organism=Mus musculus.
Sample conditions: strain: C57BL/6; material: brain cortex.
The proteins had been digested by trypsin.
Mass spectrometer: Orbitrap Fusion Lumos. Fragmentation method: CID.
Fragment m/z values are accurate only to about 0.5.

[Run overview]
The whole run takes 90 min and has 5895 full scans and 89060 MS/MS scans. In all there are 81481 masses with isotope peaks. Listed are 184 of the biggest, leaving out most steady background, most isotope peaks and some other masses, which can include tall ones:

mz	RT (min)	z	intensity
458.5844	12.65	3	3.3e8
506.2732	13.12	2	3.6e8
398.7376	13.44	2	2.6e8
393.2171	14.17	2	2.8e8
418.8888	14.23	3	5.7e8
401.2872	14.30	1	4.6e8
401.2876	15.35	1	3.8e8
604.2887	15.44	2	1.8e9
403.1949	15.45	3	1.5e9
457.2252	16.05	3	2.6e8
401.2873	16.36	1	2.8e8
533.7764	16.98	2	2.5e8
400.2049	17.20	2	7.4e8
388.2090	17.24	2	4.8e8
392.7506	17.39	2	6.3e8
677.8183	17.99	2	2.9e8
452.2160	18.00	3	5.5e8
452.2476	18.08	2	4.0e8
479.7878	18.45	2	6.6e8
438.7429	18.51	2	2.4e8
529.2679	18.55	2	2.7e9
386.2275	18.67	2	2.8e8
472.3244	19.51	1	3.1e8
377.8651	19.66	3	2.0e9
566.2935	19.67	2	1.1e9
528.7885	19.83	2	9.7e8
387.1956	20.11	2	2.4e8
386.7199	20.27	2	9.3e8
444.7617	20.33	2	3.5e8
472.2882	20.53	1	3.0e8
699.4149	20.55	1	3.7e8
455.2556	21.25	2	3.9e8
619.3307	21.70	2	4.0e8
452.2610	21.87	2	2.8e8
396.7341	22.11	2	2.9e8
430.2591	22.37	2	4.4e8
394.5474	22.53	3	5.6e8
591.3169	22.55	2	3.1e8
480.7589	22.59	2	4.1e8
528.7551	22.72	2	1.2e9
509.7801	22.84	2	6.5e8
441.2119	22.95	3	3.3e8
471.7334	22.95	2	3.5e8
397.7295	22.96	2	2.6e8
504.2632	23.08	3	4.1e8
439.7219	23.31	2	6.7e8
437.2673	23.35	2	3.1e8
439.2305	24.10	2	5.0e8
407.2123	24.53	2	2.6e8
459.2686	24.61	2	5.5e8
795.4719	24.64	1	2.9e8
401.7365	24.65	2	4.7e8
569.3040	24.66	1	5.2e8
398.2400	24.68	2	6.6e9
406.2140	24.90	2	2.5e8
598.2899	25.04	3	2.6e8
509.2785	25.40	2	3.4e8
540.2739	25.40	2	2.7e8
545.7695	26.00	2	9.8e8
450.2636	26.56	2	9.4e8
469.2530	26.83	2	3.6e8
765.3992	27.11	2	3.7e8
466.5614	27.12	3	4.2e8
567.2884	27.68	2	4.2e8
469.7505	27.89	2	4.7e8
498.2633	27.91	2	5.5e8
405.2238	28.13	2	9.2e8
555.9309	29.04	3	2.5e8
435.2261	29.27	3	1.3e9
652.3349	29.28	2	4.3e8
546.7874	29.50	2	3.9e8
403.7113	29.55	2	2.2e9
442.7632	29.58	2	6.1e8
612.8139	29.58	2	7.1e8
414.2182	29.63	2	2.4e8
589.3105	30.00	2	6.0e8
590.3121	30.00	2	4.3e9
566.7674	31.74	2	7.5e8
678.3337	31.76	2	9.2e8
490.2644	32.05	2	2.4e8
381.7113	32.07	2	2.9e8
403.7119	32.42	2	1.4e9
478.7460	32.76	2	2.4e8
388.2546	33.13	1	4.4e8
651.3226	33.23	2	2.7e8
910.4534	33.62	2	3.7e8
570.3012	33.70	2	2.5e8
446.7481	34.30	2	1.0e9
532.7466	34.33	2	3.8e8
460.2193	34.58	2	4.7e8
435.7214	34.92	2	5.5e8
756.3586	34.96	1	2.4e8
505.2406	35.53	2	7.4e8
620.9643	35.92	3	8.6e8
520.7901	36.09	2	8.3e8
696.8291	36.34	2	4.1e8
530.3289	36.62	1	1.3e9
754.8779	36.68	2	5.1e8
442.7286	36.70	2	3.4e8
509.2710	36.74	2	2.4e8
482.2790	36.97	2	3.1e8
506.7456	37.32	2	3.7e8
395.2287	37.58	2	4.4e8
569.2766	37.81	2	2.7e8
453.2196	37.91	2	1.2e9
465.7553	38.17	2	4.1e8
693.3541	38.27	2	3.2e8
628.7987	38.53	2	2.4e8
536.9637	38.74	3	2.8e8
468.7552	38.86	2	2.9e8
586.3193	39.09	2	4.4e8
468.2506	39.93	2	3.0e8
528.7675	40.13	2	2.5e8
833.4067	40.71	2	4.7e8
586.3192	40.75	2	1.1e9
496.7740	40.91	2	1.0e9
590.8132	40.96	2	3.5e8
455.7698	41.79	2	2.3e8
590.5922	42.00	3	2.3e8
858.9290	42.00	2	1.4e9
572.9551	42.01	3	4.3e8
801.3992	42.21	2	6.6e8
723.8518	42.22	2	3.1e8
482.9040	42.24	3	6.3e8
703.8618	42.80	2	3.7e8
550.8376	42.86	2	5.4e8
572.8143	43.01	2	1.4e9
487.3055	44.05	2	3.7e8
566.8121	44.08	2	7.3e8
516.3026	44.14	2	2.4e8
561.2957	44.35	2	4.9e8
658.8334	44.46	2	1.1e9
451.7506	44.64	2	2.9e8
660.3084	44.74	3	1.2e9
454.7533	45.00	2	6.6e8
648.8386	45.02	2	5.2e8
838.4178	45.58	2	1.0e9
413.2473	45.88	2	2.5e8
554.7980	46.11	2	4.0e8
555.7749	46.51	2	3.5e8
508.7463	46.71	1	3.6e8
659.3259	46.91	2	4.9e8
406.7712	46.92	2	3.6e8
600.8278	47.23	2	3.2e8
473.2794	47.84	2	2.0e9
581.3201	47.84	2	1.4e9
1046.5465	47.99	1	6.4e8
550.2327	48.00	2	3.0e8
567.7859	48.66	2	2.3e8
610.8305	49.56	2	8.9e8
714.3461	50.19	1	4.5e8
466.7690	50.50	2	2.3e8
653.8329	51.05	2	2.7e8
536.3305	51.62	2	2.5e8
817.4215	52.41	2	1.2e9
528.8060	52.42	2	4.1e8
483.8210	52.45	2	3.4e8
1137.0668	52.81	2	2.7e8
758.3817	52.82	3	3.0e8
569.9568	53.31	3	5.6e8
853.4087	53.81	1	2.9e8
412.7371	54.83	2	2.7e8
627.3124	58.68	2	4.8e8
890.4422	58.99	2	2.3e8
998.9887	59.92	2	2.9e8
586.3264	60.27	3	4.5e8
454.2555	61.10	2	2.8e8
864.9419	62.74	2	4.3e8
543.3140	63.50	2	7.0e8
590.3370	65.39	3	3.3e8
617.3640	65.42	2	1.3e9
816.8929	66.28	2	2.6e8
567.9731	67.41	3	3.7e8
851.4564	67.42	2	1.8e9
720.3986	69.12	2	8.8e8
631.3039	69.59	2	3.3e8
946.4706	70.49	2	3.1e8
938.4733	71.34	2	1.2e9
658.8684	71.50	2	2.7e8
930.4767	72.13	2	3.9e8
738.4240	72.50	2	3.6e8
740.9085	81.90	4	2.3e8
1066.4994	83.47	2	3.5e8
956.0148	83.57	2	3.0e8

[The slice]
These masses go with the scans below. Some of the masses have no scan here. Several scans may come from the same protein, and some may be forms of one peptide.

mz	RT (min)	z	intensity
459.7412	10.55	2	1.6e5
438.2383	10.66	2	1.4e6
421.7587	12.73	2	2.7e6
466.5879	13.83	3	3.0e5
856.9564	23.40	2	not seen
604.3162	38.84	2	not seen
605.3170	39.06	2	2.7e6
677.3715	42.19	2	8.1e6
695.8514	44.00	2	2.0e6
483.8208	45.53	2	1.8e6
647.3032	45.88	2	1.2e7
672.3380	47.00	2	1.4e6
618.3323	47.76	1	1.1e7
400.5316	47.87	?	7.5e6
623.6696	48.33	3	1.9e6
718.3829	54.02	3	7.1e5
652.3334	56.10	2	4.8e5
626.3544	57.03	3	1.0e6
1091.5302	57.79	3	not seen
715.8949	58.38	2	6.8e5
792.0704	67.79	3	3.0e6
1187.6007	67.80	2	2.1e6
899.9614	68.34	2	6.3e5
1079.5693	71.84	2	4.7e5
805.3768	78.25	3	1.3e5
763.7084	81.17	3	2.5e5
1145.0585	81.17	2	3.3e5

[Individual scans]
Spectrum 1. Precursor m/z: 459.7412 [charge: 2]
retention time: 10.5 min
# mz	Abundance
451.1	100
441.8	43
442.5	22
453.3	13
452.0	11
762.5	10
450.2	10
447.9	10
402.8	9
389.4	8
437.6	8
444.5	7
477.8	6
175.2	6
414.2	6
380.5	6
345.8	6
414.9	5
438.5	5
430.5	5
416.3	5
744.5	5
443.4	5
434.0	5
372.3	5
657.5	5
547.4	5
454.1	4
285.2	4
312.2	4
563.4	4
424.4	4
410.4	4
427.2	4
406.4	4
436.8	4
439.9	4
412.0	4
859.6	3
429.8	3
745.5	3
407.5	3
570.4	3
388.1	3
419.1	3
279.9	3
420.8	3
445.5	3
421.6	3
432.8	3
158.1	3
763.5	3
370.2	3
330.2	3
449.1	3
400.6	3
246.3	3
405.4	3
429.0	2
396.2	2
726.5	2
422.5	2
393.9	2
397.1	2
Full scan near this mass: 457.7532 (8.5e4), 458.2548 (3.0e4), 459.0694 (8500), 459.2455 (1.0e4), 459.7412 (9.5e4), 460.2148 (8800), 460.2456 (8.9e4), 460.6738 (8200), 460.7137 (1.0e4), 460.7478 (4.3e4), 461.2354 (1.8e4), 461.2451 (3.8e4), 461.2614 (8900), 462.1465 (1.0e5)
Match: RGSAPTSSR
Assignment confidence: high
Other contenders: none found
Protein: PHD finger protein 3 (Phf3, B2RQG2)
Peak identities: 175.2: y1, 372.3: b4, 450.2: y4, 451.1: p-H2O²⁺, 547.4: y5, 570.4: b6, 657.5: b7, 726.5: b8-H2O, 762.5: y8, 763.5: y8 isotope

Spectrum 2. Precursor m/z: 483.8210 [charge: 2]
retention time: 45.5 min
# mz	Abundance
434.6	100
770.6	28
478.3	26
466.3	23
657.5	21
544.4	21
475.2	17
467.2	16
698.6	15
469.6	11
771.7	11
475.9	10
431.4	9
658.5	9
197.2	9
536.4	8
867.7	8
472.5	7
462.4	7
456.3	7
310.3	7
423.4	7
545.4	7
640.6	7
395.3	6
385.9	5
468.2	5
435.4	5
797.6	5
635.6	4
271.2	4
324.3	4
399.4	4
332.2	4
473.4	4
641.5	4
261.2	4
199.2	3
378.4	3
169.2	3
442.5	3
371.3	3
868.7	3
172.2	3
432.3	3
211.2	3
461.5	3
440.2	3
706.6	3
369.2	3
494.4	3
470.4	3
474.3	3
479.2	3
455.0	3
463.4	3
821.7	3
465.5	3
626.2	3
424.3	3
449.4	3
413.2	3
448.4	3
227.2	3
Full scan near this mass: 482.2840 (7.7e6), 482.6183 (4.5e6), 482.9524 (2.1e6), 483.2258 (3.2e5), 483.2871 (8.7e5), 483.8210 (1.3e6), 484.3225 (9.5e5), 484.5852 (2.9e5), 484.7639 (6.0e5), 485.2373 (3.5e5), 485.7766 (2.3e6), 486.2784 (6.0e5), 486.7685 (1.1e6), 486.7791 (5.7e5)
Match: VPIILVANK
Assignment confidence: high
Other contenders: none found
Protein: Rho-related GTP-binding protein RhoB (Rhob, P62746)
Peak identities: 169.2: a2, 197.2: b2, 261.2: y2, 310.3: b3, 332.2: y3, 395.3: a4, 423.4: b4, 424.3: b4 isotope, 431.4: y4, 432.3: y4 isotope, 434.6: y8²⁺, 475.2: p-H2O²⁺, 536.4: b5, 544.4: y5, 545.4: y5 isotope, 635.6: b6, 657.5: y6, 658.5: y6 isotope, 706.6: b7, 770.6: y7, 771.7: y7 isotope, 867.7: y8, 868.7: y8 isotope

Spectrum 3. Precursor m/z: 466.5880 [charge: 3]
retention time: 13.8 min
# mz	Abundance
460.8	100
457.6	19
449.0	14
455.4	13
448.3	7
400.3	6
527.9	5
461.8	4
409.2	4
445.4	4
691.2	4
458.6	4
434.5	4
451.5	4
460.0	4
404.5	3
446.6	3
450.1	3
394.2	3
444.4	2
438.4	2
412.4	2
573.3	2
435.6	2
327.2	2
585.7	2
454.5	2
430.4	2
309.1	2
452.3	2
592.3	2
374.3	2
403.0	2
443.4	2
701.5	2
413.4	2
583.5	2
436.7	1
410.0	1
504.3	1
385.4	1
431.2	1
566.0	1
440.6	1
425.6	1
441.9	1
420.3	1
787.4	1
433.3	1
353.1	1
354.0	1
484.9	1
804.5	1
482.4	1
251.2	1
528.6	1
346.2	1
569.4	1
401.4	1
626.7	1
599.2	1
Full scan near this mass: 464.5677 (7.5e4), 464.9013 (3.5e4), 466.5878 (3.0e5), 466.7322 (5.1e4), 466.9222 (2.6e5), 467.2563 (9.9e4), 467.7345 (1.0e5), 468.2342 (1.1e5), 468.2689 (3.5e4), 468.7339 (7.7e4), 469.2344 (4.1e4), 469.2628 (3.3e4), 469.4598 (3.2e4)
Match: QSQKPQQQAAVGK
Assignment confidence: high
Other contenders: none found
Protein: PHD finger protein 3 (Phf3, B2RQG2)
Peak identities: 445.4: y5, 455.4: b4-NH3 or y9-NH3²⁺, 460.8: p-H2O³⁺, 527.9: y10²⁺

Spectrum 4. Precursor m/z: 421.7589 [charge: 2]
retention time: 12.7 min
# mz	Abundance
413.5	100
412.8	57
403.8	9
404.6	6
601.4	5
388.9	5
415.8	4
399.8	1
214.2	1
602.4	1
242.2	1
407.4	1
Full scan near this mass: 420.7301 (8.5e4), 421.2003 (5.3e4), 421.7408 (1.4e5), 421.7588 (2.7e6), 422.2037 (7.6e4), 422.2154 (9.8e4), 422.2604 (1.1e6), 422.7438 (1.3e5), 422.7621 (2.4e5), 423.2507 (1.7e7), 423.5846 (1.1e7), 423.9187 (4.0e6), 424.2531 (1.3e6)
Match: QITQKPK
Assignment confidence: low
Other contenders: none found
Protein: GPI inositol-deacylase (Pgap1, Q3UUQ7), if the peptide is right
Peak identities: 242.2: b2, 412.8: p-H2O²⁺, 601.4: y5, 602.4: y5 isotope

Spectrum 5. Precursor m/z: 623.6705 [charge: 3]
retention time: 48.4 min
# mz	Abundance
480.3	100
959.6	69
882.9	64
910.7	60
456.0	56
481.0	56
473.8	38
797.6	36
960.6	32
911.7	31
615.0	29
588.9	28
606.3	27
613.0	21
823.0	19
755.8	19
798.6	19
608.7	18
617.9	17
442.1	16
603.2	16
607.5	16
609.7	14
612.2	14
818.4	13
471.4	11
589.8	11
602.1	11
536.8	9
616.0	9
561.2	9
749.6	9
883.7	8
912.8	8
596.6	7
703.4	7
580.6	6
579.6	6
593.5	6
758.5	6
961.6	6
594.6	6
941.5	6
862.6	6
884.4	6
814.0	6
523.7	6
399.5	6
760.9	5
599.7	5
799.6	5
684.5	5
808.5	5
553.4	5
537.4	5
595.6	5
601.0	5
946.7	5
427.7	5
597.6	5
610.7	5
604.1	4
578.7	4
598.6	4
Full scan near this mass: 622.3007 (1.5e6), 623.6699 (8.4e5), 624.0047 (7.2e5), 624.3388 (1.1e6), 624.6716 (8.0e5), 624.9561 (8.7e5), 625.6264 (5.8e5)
Match: IAKEIEIIPLQRDDES
Assignment confidence: high
Other contenders: none found
Protein: Inositol monophosphatase 1 (Impa1, O55023)
Peak identities: 456.0: b8²⁺, 480.3: y8²⁺, 536.8: y9²⁺, 561.2: b10²⁺, 588.9: b15³⁺, 593.5: y10²⁺, 617.9: p-H2O³⁺, 684.5: b6, 749.6: y6, 797.6: b7, 798.6: b7 isotope, 818.4: b14²⁺, 862.6: y7, 882.9: b15²⁺, 910.7: b8, 911.7: b8 isotope, 959.6: y8, 960.6: y8 isotope

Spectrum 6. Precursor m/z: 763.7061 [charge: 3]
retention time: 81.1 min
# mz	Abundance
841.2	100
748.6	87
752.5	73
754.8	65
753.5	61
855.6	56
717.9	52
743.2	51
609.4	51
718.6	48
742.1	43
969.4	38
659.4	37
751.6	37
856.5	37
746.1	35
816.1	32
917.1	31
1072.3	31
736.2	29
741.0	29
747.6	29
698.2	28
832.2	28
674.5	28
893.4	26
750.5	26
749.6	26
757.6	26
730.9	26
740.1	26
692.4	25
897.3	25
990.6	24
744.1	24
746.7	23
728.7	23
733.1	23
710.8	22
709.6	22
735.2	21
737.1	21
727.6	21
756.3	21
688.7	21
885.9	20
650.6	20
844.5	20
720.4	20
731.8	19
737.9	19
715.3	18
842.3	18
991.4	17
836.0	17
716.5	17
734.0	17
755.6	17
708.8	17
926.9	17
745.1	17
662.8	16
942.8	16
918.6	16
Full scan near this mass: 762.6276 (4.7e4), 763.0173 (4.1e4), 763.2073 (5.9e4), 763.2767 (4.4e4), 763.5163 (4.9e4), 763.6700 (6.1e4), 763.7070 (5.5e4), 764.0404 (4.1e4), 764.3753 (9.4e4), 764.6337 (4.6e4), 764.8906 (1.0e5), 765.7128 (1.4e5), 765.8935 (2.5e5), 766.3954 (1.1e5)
Match: FYQGIFVSPFLTETGEYYK
Assignment confidence: fairly high
Other contenders: none found
Protein: Cullin-2 (Cul2, Q9D4H8)
Peak identities: 609.4: b5, 650.6: b11²⁺, 659.4: y5, 674.5: y11²⁺, 717.9: y12²⁺, 756.3: b6, 816.1: b14²⁺, 841.2: y14²⁺, 844.5: b15²⁺, 855.6: b7, 856.5: b7 isotope, 990.6: y8 or b17²⁺, 1072.3: b18²⁺

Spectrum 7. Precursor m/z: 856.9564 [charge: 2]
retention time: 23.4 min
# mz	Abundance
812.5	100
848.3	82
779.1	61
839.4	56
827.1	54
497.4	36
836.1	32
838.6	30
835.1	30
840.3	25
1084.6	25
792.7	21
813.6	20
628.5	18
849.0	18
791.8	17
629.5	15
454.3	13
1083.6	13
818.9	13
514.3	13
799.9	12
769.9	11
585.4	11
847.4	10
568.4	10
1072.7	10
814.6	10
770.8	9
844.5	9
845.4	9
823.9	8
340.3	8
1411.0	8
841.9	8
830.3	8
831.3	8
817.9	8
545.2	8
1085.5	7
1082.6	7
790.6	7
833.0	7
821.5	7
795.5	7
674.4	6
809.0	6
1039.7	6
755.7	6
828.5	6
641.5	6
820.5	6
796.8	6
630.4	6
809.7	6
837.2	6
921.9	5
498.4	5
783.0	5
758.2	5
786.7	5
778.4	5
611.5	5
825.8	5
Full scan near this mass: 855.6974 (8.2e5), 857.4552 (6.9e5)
Match: RLSQRPTAEELEQR
Assignment confidence: high
Other contenders: none found
Protein: Phosphatase and actin regulator 1 (Phactr1, Q2M3X8) (or a close relative)
Peak identities: 340.3: b3-NH3, 545.2: y4, 641.5: b5, 674.4: y5, 769.9: b13²⁺ or y13-H2O²⁺, 779.1: y13²⁺, 821.5: b7-H2O, 839.4: b7, 840.3: b7 isotope, 848.3: p-H2O²⁺, 1039.7: b9, 1072.7: y9, 1411.0: b12

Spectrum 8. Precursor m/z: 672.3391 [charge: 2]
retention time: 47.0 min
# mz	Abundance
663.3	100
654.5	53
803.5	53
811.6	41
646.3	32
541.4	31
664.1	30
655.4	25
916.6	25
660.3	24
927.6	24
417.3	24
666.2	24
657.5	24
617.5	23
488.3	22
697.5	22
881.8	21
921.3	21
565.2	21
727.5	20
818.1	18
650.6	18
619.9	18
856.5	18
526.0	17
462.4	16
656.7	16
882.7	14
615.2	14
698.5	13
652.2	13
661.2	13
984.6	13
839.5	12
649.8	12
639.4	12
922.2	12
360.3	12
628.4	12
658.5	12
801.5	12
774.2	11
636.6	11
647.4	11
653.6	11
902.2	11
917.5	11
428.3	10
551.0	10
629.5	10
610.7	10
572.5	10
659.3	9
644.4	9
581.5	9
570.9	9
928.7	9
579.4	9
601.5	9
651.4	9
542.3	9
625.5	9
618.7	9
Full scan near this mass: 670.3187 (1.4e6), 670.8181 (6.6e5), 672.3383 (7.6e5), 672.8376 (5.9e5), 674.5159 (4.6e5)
Match: DAQILWEAGGQR
Assignment confidence: high
Other contenders: none found
Protein: Transmembrane protein 229A (Tmem229a, B9EJI9)
Peak identities: 360.3: y3, 417.3: y4, 428.3: b4, 488.3: y5, 541.4: b5, 542.3: b5 isotope, 617.5: y6, 663.3: p-H2O²⁺, 727.5: b6, 803.5: y7, 856.5: b7, 916.6: y8, 917.5: y8 isotope, 927.6: b8, 928.7: b8 isotope, 984.6: b9

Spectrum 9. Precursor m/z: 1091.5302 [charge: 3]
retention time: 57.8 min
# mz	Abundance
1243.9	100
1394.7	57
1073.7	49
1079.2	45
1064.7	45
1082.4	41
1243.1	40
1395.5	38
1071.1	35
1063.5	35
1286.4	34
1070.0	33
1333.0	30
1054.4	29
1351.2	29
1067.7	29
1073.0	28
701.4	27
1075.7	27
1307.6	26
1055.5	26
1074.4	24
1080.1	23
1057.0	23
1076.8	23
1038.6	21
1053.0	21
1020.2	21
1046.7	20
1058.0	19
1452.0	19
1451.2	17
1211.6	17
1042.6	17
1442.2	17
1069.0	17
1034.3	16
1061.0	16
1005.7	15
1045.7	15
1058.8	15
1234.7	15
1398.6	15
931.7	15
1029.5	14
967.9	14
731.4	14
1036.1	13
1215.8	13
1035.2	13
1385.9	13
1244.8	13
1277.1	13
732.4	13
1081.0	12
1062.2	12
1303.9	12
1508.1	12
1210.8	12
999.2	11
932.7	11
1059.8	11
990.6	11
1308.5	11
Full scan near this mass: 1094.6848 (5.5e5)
Match: SAVLISSKPGCFVAGADIN[+0.9840]M[+15.9949]LSSCTTPQEATR picked at isotope +1
Assignment confidence: very low
Other contenders: none found
Protein: Trifunctional enzyme subunit alpha, mitochondrial (Hadha, Q8BMS1), if the peptide is right
Peak identities: 701.4: y6, 1046.7: b21²⁺, 1243.9: y24²⁺, 1286.4: b26²⁺, 1307.6: y25²⁺, 1351.2: y26²⁺, 1394.7: y27²⁺, 1398.6: b28²⁺, 1451.2: y28²⁺, 1508.1: y29²⁺

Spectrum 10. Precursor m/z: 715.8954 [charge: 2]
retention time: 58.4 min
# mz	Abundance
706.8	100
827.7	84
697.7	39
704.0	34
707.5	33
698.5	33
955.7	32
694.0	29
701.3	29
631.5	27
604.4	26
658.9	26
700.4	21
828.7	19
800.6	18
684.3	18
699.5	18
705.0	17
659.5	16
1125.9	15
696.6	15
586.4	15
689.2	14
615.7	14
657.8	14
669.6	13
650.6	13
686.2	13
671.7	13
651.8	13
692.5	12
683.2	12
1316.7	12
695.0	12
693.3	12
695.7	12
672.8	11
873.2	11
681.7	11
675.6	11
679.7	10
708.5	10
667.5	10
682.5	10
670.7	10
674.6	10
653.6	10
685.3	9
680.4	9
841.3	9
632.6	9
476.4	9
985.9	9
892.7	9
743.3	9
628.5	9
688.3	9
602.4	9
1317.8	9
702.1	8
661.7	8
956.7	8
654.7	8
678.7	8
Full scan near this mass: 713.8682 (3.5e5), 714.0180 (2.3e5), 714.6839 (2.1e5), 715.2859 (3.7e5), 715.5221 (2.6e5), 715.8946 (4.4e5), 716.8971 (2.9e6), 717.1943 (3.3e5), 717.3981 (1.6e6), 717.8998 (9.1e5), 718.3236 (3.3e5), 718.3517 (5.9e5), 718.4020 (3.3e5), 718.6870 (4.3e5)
Match: M[+15.9949]SAGLQPVPIVFR
Assignment confidence: very low
Other contenders: none found
Protein: Pyruvate dehydrogenase E1 component subunit beta, mitochondrial (Pdhb, Q9D051), if the peptide is right
Peak identities: 476.4: b5, 586.4: b6-H2O, 604.4: b6, 631.5: y5, 632.6: y5 isotope, 706.8: p-H2O²⁺, 800.6: b8, 827.7: y7, 828.7: y7 isotope, 955.7: y8, 956.7: y8 isotope, 1125.9: y10

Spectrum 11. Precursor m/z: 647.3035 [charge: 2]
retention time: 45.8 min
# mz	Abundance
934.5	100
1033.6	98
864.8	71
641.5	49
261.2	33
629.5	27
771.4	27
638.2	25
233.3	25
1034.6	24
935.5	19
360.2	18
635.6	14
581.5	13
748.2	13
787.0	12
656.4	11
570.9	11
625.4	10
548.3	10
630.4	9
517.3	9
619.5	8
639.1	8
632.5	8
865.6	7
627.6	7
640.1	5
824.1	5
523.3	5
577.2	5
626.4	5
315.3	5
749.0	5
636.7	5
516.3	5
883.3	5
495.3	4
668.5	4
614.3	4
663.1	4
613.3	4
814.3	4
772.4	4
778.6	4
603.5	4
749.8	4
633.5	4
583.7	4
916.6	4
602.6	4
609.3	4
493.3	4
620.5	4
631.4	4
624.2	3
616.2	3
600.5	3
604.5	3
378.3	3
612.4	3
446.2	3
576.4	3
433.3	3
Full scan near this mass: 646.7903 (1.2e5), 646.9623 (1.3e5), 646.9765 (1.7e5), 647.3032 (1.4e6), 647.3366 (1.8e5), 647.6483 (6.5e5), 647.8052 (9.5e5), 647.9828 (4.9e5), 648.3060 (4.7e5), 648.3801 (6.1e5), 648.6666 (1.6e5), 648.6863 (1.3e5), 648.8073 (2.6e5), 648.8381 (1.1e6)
Match: FLVYDYDSSGK
Assignment confidence: high
Other contenders: none found
Protein: Copine-6 (Cpne6, Q9Z140)
Peak identities: 233.3: a2, 261.2: b2, 360.2: b3 or y4-H2O, 378.3: y4, 493.3: y5, 495.3: a4, 517.3: y9²⁺, 523.3: b4, 656.4: y6, 771.4: y7, 772.4: y7 isotope, 934.5: y8, 935.5: y8 isotope, 1033.6: y9, 1034.6: y9 isotope

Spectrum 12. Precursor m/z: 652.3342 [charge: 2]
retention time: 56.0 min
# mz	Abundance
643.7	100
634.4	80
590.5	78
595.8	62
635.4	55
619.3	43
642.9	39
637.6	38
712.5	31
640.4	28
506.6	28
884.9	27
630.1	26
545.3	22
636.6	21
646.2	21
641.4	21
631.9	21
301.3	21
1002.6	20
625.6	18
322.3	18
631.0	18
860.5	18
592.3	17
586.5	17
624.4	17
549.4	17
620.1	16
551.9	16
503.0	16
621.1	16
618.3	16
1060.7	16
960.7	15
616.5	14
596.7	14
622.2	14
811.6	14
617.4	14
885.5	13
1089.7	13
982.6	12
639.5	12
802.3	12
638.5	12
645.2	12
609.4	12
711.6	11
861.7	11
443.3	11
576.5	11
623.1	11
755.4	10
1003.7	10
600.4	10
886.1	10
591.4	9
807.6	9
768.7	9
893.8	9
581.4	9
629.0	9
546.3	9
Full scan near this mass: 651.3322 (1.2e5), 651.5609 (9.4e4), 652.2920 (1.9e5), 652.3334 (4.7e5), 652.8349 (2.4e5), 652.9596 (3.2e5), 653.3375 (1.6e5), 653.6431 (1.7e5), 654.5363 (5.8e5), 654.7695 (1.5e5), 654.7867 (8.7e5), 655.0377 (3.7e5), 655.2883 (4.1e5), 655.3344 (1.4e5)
Match: ITEM[+15.9949]VYNIFR picked at isotope +2
Assignment confidence: very low
Other contenders: none found
Protein: Neurobeachin (Nbea, Q9EPN1), if the peptide is right
Peak identities: 322.3: y2, 549.4: y4, 590.5: b5, 591.4: b5 isotope, 712.5: y5, 811.6: y6

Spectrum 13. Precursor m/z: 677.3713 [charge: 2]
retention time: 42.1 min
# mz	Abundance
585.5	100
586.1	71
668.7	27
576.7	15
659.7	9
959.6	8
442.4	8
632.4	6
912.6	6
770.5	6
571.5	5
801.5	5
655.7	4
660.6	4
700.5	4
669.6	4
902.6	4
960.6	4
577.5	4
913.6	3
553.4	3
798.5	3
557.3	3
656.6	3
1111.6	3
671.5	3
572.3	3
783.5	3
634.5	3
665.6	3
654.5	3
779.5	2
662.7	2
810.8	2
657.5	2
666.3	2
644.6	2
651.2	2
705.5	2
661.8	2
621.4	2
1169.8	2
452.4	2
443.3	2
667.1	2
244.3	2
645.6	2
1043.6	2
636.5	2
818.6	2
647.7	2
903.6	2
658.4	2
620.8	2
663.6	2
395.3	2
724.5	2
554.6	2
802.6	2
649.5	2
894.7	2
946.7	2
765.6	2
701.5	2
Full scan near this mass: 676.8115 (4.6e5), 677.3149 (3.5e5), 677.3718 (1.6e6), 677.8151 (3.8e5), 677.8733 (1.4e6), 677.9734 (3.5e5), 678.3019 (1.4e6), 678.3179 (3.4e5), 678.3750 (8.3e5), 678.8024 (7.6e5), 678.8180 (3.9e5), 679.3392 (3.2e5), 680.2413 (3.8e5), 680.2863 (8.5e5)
Match: LAPLGTTEEPLGR
Assignment confidence: high
Other contenders: none found
Protein: Arf-GAP with GTPase, ANK repeat and PH domain-containing protein 2 (Agap2, Q3UHD9)
Peak identities: 442.4: y4, 443.3: y4 isotope, 452.4: b5, 571.5: y5, 576.7: y11-H2O²⁺, 585.5: y11²⁺, 636.5: b7-H2O, 654.5: b7, 668.7: p-H2O²⁺, 700.5: y6, 701.5: y6 isotope, 765.6: b8-H2O, 801.5: y7, 802.6: y7 isotope, 902.6: y8, 903.6: y8 isotope, 912.6: b9, 913.6: b9 isotope, 959.6: y9, 960.6: y9 isotope, 1169.8: y11

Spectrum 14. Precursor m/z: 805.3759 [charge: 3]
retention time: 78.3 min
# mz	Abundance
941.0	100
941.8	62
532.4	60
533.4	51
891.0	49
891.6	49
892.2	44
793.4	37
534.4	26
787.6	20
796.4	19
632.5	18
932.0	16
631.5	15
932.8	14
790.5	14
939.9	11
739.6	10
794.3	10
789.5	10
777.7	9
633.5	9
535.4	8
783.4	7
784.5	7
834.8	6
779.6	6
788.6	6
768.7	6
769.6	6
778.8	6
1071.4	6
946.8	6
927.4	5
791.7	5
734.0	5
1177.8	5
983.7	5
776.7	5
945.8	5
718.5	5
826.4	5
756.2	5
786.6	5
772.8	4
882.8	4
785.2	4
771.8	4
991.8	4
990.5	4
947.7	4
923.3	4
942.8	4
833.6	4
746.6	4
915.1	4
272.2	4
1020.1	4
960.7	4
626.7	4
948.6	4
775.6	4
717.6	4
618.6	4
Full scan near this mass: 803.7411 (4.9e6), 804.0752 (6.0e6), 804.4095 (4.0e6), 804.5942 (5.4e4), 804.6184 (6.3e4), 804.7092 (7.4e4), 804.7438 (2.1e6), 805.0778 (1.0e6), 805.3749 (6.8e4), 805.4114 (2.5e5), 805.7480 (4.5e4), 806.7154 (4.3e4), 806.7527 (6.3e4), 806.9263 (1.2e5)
Match: WMDEAQ[+0.9840]ALDTADRFINSKCAK
Assignment confidence: very low
Other contenders: WMDEAQALDTADRFIN[+0.9840]SKCAK - very low
Positional isomers that this scan does not fully resolve.
Protein: N(alpha)-acetyltransferase 15, NatA auxiliary subunit (Naa15, G3X8Y3), if the peptide is right
Peak identities (top candidate): 626.7: y11²⁺, 826.4: b14²⁺, 891.6: y16²⁺, 939.9: b16²⁺

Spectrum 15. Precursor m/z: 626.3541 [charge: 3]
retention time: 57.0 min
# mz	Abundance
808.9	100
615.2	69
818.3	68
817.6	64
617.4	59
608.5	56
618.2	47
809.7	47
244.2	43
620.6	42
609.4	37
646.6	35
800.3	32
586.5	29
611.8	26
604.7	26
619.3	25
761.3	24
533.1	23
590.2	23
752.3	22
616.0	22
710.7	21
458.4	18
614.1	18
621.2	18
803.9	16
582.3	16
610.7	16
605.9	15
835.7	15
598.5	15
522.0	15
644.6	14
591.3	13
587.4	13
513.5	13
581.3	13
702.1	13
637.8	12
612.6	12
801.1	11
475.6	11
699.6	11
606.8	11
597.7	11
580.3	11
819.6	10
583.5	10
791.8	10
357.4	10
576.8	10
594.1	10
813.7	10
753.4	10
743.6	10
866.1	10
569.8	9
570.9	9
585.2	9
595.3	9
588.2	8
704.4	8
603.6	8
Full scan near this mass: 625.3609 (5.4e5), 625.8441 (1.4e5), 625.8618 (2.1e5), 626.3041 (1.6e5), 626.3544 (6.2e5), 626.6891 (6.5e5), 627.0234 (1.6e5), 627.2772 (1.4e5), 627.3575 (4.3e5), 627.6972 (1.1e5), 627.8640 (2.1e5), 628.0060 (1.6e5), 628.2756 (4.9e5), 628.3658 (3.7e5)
Match: SLIHLSLAN[+0.9840]NNLQTLPK
Assignment confidence: low
Other contenders: SLIHLSLANN[+0.9840]NLQTLPK - low; SLIHLSLANNN[+0.9840]LQTLPK - very low
Positional isomers that this scan does not fully resolve.
Protein: Leucine-rich glioma-inactivated protein 1 (Lgi1, Q9JIA1)
Peak identities (top candidate): 244.2: y2, 357.4: y3, 458.4: y4, 533.1: b10²⁺, 586.5: y5, 587.4: y5 isotope, 590.2: b11²⁺, 614.1: y11²⁺, 620.6: p-H2O³⁺, 646.6: b12²⁺, 699.6: y6, 710.7: b13²⁺, 761.3: b14²⁺, 813.7: y7, 817.6: b15²⁺, 835.7: b8, 866.1: b16²⁺

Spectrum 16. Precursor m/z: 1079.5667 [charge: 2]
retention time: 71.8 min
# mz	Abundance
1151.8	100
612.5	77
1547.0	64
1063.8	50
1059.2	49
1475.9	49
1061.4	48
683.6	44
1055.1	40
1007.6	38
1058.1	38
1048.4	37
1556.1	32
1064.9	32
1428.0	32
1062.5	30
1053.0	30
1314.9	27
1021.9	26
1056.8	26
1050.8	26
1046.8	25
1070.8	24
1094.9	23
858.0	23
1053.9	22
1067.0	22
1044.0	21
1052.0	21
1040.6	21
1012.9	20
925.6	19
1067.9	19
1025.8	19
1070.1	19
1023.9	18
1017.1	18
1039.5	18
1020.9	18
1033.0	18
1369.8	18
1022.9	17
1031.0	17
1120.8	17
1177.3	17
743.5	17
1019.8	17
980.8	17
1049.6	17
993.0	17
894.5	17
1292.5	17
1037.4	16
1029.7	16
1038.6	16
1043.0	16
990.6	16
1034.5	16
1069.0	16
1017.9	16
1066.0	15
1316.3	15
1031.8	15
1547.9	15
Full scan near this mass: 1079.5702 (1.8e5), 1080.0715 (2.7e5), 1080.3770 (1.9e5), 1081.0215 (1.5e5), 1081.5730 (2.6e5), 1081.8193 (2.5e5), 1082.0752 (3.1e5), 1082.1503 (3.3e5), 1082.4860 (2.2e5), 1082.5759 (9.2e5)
Match: C[+47.9847]LPQIQLYGPTNVAPIINR
Assignment confidence: very low
Other contenders: none found
Protein: Copine-6 (Cpne6, Q9Z140), if the peptide is right
Peak identities: 612.5: y5, 683.6: y6, 980.8: y9-NH3, 990.6: b8-NH3, 1007.6: b8, 1070.8: p-H2O²⁺, 1094.9: y10, 1151.8: y11, 1314.9: y12, 1428.0: y13, 1475.9: b13, 1547.0: b14, 1547.9: b14 isotope, 1556.1: y14

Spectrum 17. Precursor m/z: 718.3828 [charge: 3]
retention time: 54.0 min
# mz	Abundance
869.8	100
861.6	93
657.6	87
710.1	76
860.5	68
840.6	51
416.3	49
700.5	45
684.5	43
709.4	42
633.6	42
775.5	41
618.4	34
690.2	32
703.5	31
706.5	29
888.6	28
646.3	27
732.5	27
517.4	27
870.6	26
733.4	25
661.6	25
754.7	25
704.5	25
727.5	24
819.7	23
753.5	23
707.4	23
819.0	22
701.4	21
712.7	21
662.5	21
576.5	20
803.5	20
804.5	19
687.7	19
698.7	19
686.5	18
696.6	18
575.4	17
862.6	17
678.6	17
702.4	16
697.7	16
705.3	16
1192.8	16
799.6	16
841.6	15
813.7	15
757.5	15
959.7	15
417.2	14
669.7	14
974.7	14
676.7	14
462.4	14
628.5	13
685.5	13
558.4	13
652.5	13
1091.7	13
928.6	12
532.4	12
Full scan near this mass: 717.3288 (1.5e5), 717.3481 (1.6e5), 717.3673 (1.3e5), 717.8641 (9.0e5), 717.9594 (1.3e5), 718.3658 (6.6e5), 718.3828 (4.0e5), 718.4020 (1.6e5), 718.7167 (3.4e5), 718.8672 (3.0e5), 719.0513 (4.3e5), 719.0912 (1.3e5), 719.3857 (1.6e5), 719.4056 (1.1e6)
Match: VDKEAALLPSGLALEETPDGK
Assignment confidence: fairly high
Other contenders: none found
Protein: MAM domain-containing glycosylphosphatidylinositol anchor protein 1 (Mdga1, Q0PMG2)
Peak identities: 416.3: y4, 417.2: y4 isotope, 517.4: y5, 532.4: b11-H2O²⁺, 633.6: b13²⁺, 646.3: y6, 657.6: y13²⁺, 690.2: b14²⁺, 712.7: p-H2O³⁺, 727.5: b7, 754.7: b15²⁺, 775.5: y7, 819.0: b16²⁺, 840.6: b8, 860.5: b17-H2O²⁺, 869.8: b17²⁺, 888.6: y8, 959.7: y9

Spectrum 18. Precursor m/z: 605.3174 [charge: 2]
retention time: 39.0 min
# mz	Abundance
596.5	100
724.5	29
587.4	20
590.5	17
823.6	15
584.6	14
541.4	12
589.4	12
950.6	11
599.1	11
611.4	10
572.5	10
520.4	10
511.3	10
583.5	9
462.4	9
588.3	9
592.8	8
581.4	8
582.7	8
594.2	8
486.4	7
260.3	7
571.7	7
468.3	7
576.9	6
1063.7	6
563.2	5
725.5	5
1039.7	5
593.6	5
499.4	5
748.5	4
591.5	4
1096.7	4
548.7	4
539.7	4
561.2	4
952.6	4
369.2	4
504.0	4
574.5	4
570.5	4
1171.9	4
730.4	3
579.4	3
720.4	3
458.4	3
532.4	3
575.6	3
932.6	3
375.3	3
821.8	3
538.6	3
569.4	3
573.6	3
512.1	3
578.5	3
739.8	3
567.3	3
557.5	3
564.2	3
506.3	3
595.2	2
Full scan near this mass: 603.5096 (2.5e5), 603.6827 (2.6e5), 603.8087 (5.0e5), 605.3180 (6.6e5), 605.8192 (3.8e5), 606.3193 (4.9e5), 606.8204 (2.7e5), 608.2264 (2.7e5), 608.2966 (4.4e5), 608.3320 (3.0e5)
Match: LGSEVLM[+15.9949]SDLK picked at isotope +2
Assignment confidence: fairly high
Other contenders: none found
Protein: SLIT and NTRK-like protein 1 (Slitrk1, Q810C1)
Peak identities: 260.3: y2, 369.2: b4-H2O, 375.3: y3, 462.4: y4, 468.3: b5-H2O, 486.4: b5, 581.4: b6-H2O, 932.6: y8-H2O, 950.6: y8

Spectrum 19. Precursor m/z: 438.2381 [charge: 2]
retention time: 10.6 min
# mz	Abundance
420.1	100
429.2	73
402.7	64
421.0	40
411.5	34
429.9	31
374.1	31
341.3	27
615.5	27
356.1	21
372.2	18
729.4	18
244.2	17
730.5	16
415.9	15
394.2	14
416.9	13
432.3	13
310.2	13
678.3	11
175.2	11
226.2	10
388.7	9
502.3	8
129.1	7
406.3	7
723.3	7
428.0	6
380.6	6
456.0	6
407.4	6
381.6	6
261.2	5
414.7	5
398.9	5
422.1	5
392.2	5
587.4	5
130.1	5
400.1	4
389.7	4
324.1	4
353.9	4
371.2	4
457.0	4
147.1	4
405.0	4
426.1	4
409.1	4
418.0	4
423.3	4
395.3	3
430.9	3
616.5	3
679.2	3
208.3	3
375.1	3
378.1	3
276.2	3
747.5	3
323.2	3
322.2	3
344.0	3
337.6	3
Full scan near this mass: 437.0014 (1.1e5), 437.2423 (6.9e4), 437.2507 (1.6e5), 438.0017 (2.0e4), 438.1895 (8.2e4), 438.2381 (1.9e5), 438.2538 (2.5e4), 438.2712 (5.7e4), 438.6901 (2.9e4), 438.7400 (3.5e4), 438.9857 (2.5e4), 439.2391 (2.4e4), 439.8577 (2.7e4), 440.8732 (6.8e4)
Match: RSGNSLNK
Assignment confidence: fairly high
Other contenders: none found
Protein: Arf-GAP with GTPase, ANK repeat and PH domain-containing protein 2 (Agap2, Q3UHD9)
Peak identities: 147.1: y1, 226.2: b2-H2O, 244.2: b2, 261.2: y2, 374.1: y3, 375.1: y3 isotope, 429.2: p-H2O²⁺, 502.3: b5, 587.4: a6, 615.5: b6, 616.5: b6 isotope, 729.4: b7

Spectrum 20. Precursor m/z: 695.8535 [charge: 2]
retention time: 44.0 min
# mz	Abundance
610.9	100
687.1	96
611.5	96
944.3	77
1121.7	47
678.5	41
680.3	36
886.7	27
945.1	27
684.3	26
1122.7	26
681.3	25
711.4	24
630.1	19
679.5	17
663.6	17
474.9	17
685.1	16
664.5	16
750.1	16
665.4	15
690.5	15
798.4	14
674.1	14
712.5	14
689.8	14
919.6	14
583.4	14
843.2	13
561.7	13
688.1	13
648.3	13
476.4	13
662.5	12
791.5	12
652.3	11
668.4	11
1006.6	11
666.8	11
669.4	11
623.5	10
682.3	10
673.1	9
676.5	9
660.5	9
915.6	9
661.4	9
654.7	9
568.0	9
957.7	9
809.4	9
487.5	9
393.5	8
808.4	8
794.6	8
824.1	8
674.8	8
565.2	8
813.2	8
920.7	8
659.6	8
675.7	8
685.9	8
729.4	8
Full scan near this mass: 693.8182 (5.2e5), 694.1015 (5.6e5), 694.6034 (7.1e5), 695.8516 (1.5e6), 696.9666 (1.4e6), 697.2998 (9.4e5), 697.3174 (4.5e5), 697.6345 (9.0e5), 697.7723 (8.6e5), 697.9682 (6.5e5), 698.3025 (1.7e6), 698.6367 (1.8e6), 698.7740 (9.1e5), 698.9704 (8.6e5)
Match: AVVN[+0.9840]SQEWTLSR
Assignment confidence: high
Other contenders: none found
Protein: Arf-GAP with GTPase, ANK repeat and PH domain-containing protein 2 (Agap2, Q3UHD9)
Peak identities: 476.4: y4, 610.9: y10²⁺, 660.5: y11²⁺, 662.5: y5, 687.1: p-H2O²⁺, 711.4: b7-H2O, 712.5: b7-H2O isotope, 729.4: b7, 791.5: y6, 919.6: y7, 920.7: y7 isotope, 1006.6: y8, 1121.7: y9, 1122.7: y9 isotope

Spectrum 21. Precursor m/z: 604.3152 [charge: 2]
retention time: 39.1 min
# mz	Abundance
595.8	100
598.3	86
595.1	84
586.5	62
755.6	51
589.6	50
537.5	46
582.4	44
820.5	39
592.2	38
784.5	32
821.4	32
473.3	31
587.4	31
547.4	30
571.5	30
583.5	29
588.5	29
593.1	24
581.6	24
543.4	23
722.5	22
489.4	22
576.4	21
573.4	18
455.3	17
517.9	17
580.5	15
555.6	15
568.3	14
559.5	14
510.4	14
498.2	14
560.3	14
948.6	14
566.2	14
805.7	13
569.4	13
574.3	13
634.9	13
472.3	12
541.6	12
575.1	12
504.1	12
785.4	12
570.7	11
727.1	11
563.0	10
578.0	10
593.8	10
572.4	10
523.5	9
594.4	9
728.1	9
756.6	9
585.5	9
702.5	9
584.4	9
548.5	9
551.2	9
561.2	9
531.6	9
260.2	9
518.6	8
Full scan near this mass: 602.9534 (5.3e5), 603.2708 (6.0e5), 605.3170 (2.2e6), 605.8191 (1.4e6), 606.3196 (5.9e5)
Match: LGSEVLM[+15.9949]SDLK
Assignment confidence: fairly high
Other contenders: none found
Protein: SLIT and NTRK-like protein 1 (Slitrk1, Q810C1)
Peak identities: 260.2: y2, 595.1: p-H2O²⁺, 722.5: y6, 948.6: b9

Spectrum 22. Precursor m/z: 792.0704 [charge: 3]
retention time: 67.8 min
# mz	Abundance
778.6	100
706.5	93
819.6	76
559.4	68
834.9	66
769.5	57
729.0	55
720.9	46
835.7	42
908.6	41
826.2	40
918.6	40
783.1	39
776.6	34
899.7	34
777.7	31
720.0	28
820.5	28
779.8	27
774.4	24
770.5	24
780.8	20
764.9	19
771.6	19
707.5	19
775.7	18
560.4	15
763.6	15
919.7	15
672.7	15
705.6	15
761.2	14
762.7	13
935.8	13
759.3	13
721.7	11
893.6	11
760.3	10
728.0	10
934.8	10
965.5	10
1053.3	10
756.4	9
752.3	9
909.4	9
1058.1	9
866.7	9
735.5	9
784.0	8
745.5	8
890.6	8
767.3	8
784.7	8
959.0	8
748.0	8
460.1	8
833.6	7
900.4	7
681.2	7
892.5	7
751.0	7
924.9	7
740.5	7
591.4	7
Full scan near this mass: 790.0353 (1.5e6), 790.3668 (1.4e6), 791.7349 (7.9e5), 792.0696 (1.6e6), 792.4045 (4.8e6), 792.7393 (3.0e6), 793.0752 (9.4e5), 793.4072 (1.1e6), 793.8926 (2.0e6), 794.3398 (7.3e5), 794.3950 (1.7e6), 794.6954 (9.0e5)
Match: LQSYVNAGTPM[+15.9949]YLVIFPEGTR picked at isotope +2
Assignment confidence: fairly high
Other contenders: none found
Protein: 1-acyl-sn-glycerol-3-phosphate acyltransferase epsilon (Agpat5, Q9D1E8)
Peak identities: 460.1: y8²⁺, 559.4: y5, 560.4: y5 isotope, 591.4: b5, 705.6: b6, 706.5: y6, 707.5: y6 isotope, 720.0: y12²⁺, 728.0: b13²⁺, 776.6: b7, 819.6: y7, 820.5: y7 isotope, 833.6: b8, 834.9: y15²⁺, 918.6: y8, 919.7: y8 isotope

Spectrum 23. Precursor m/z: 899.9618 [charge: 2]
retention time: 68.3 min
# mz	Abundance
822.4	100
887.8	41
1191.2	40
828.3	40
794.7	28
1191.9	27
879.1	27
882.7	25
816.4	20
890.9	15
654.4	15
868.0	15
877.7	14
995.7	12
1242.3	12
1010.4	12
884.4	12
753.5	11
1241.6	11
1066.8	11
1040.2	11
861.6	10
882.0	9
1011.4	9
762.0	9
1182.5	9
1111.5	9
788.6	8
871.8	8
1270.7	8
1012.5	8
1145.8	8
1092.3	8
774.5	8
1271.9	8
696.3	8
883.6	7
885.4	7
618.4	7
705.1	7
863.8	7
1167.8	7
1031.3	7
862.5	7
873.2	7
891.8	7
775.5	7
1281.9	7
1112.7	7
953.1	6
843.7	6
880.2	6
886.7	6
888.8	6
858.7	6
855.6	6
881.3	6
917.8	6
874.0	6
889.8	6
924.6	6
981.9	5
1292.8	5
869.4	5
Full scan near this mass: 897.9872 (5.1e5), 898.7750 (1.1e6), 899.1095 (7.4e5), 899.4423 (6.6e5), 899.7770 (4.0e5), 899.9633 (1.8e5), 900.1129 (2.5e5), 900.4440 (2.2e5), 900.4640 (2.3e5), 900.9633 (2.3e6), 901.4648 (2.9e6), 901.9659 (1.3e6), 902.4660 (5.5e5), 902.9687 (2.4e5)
Match: YLLQNTALEVFM[+15.9949]ANR
Assignment confidence: fairly high
Other contenders: none found
Protein: Neurobeachin (Nbea, Q9EPN1)
Peak identities: 654.4: y5, 753.5: y6, 762.0: y13²⁺, 882.7: y7, 883.6: y7 isotope, 890.9: p-H2O²⁺, 917.8: b8, 995.7: y8, 1066.8: y9, 1145.8: b10, 1167.8: y10, 1281.9: y11, 1292.8: b11

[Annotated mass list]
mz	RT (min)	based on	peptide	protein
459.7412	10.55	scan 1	RGSAPTSSR	Phf3
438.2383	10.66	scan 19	RSGNSLNK	Agap2
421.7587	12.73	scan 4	QITQKPK (uncertain)	Pgap1, if the peptide is right
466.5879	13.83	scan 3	QSQKPQQQAAVGK	Phf3
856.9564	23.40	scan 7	RLSQRPTAEELEQR	Phactr1 (or a close relative)
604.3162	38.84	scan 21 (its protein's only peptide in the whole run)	LGSEVLM[+15.9949]SDLK	Slitrk1 (rests on one peptide)
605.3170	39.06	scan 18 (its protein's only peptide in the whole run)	LGSEVLM[+15.9949]SDLK picked at isotope +2	Slitrk1 (rests on one peptide)
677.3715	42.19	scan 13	LAPLGTTEEPLGR	Agap2
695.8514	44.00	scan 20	AVVN[+0.9840]SQEWTLSR	Agap2
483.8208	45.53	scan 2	VPIILVANK	Rhob
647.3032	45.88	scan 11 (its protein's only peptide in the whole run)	FLVYDYDSSGK	Cpne6 (rests on one peptide)
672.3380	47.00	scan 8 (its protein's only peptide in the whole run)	DAQILWEAGGQR	Tmem229a (rests on one peptide)
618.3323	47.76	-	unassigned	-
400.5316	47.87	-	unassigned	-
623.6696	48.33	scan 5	IAKEIEIIPLQRDDES	Impa1
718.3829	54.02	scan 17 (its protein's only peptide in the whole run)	VDKEAALLPSGLALEETPDGK	Mdga1 (rests on one peptide)
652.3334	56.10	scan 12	ITEM[+15.9949]VYNIFR picked at isotope +2 (only a guess)	Nbea, if the peptide is right
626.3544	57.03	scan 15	SLIHLSLAN[+0.9840]NNLQTLPK (site uncertain)	Lgi1
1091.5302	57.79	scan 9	SAVLISSKPGCFVAGADIN[+0.9840]M[+15.9949]LSSCTTPQEATR picked at isotope +1 (only a guess)	Hadha, if the peptide is right
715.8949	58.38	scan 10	M[+15.9949]SAGLQPVPIVFR (only a guess)	Pdhb, if the peptide is right
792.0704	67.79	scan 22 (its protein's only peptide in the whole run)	LQSYVNAGTPM[+15.9949]YLVIFPEGTR picked at isotope +2	Agpat5 (rests on one peptide)
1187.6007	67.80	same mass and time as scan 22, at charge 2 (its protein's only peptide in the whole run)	LQSYVNAGTPM[+15.9949]YLVIFPEGTR picked at isotope +2	Agpat5 (rests on one peptide)
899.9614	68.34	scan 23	YLLQNTALEVFM[+15.9949]ANR	Nbea
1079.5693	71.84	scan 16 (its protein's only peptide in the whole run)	C[+47.9847]LPQIQLYGPTNVAPIINR (only a guess)	Cpne6, if the peptide is right (rests on one peptide)
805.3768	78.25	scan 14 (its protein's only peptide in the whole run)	WMDEAQ[+0.9840]ALDTADRFINSKCAK (only a guess)	Naa15, if the peptide is right (rests on one peptide)
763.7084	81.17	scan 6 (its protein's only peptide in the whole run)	FYQGIFVSPFLTETGEYYK	Cul2 (rests on one peptide)
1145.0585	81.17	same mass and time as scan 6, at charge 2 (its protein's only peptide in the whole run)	FYQGIFVSPFLTETGEYYK	Cul2 (rests on one peptide)

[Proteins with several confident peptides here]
- Scans 1 and 3: 2 peptides of PHD finger protein 3 (Phf3, B2RQG2). These scans cover residues 604-616 and 1740-1748 of its 2025 residues.
- Scans 13, 19 and 20: 3 peptides of Arf-GAP with GTPase, ANK repeat and PH domain-containing protein 2 (Agap2, Q3UHD9). These scans cover residues 385-396, 680-687 and 1038-1050 of its 1186 residues.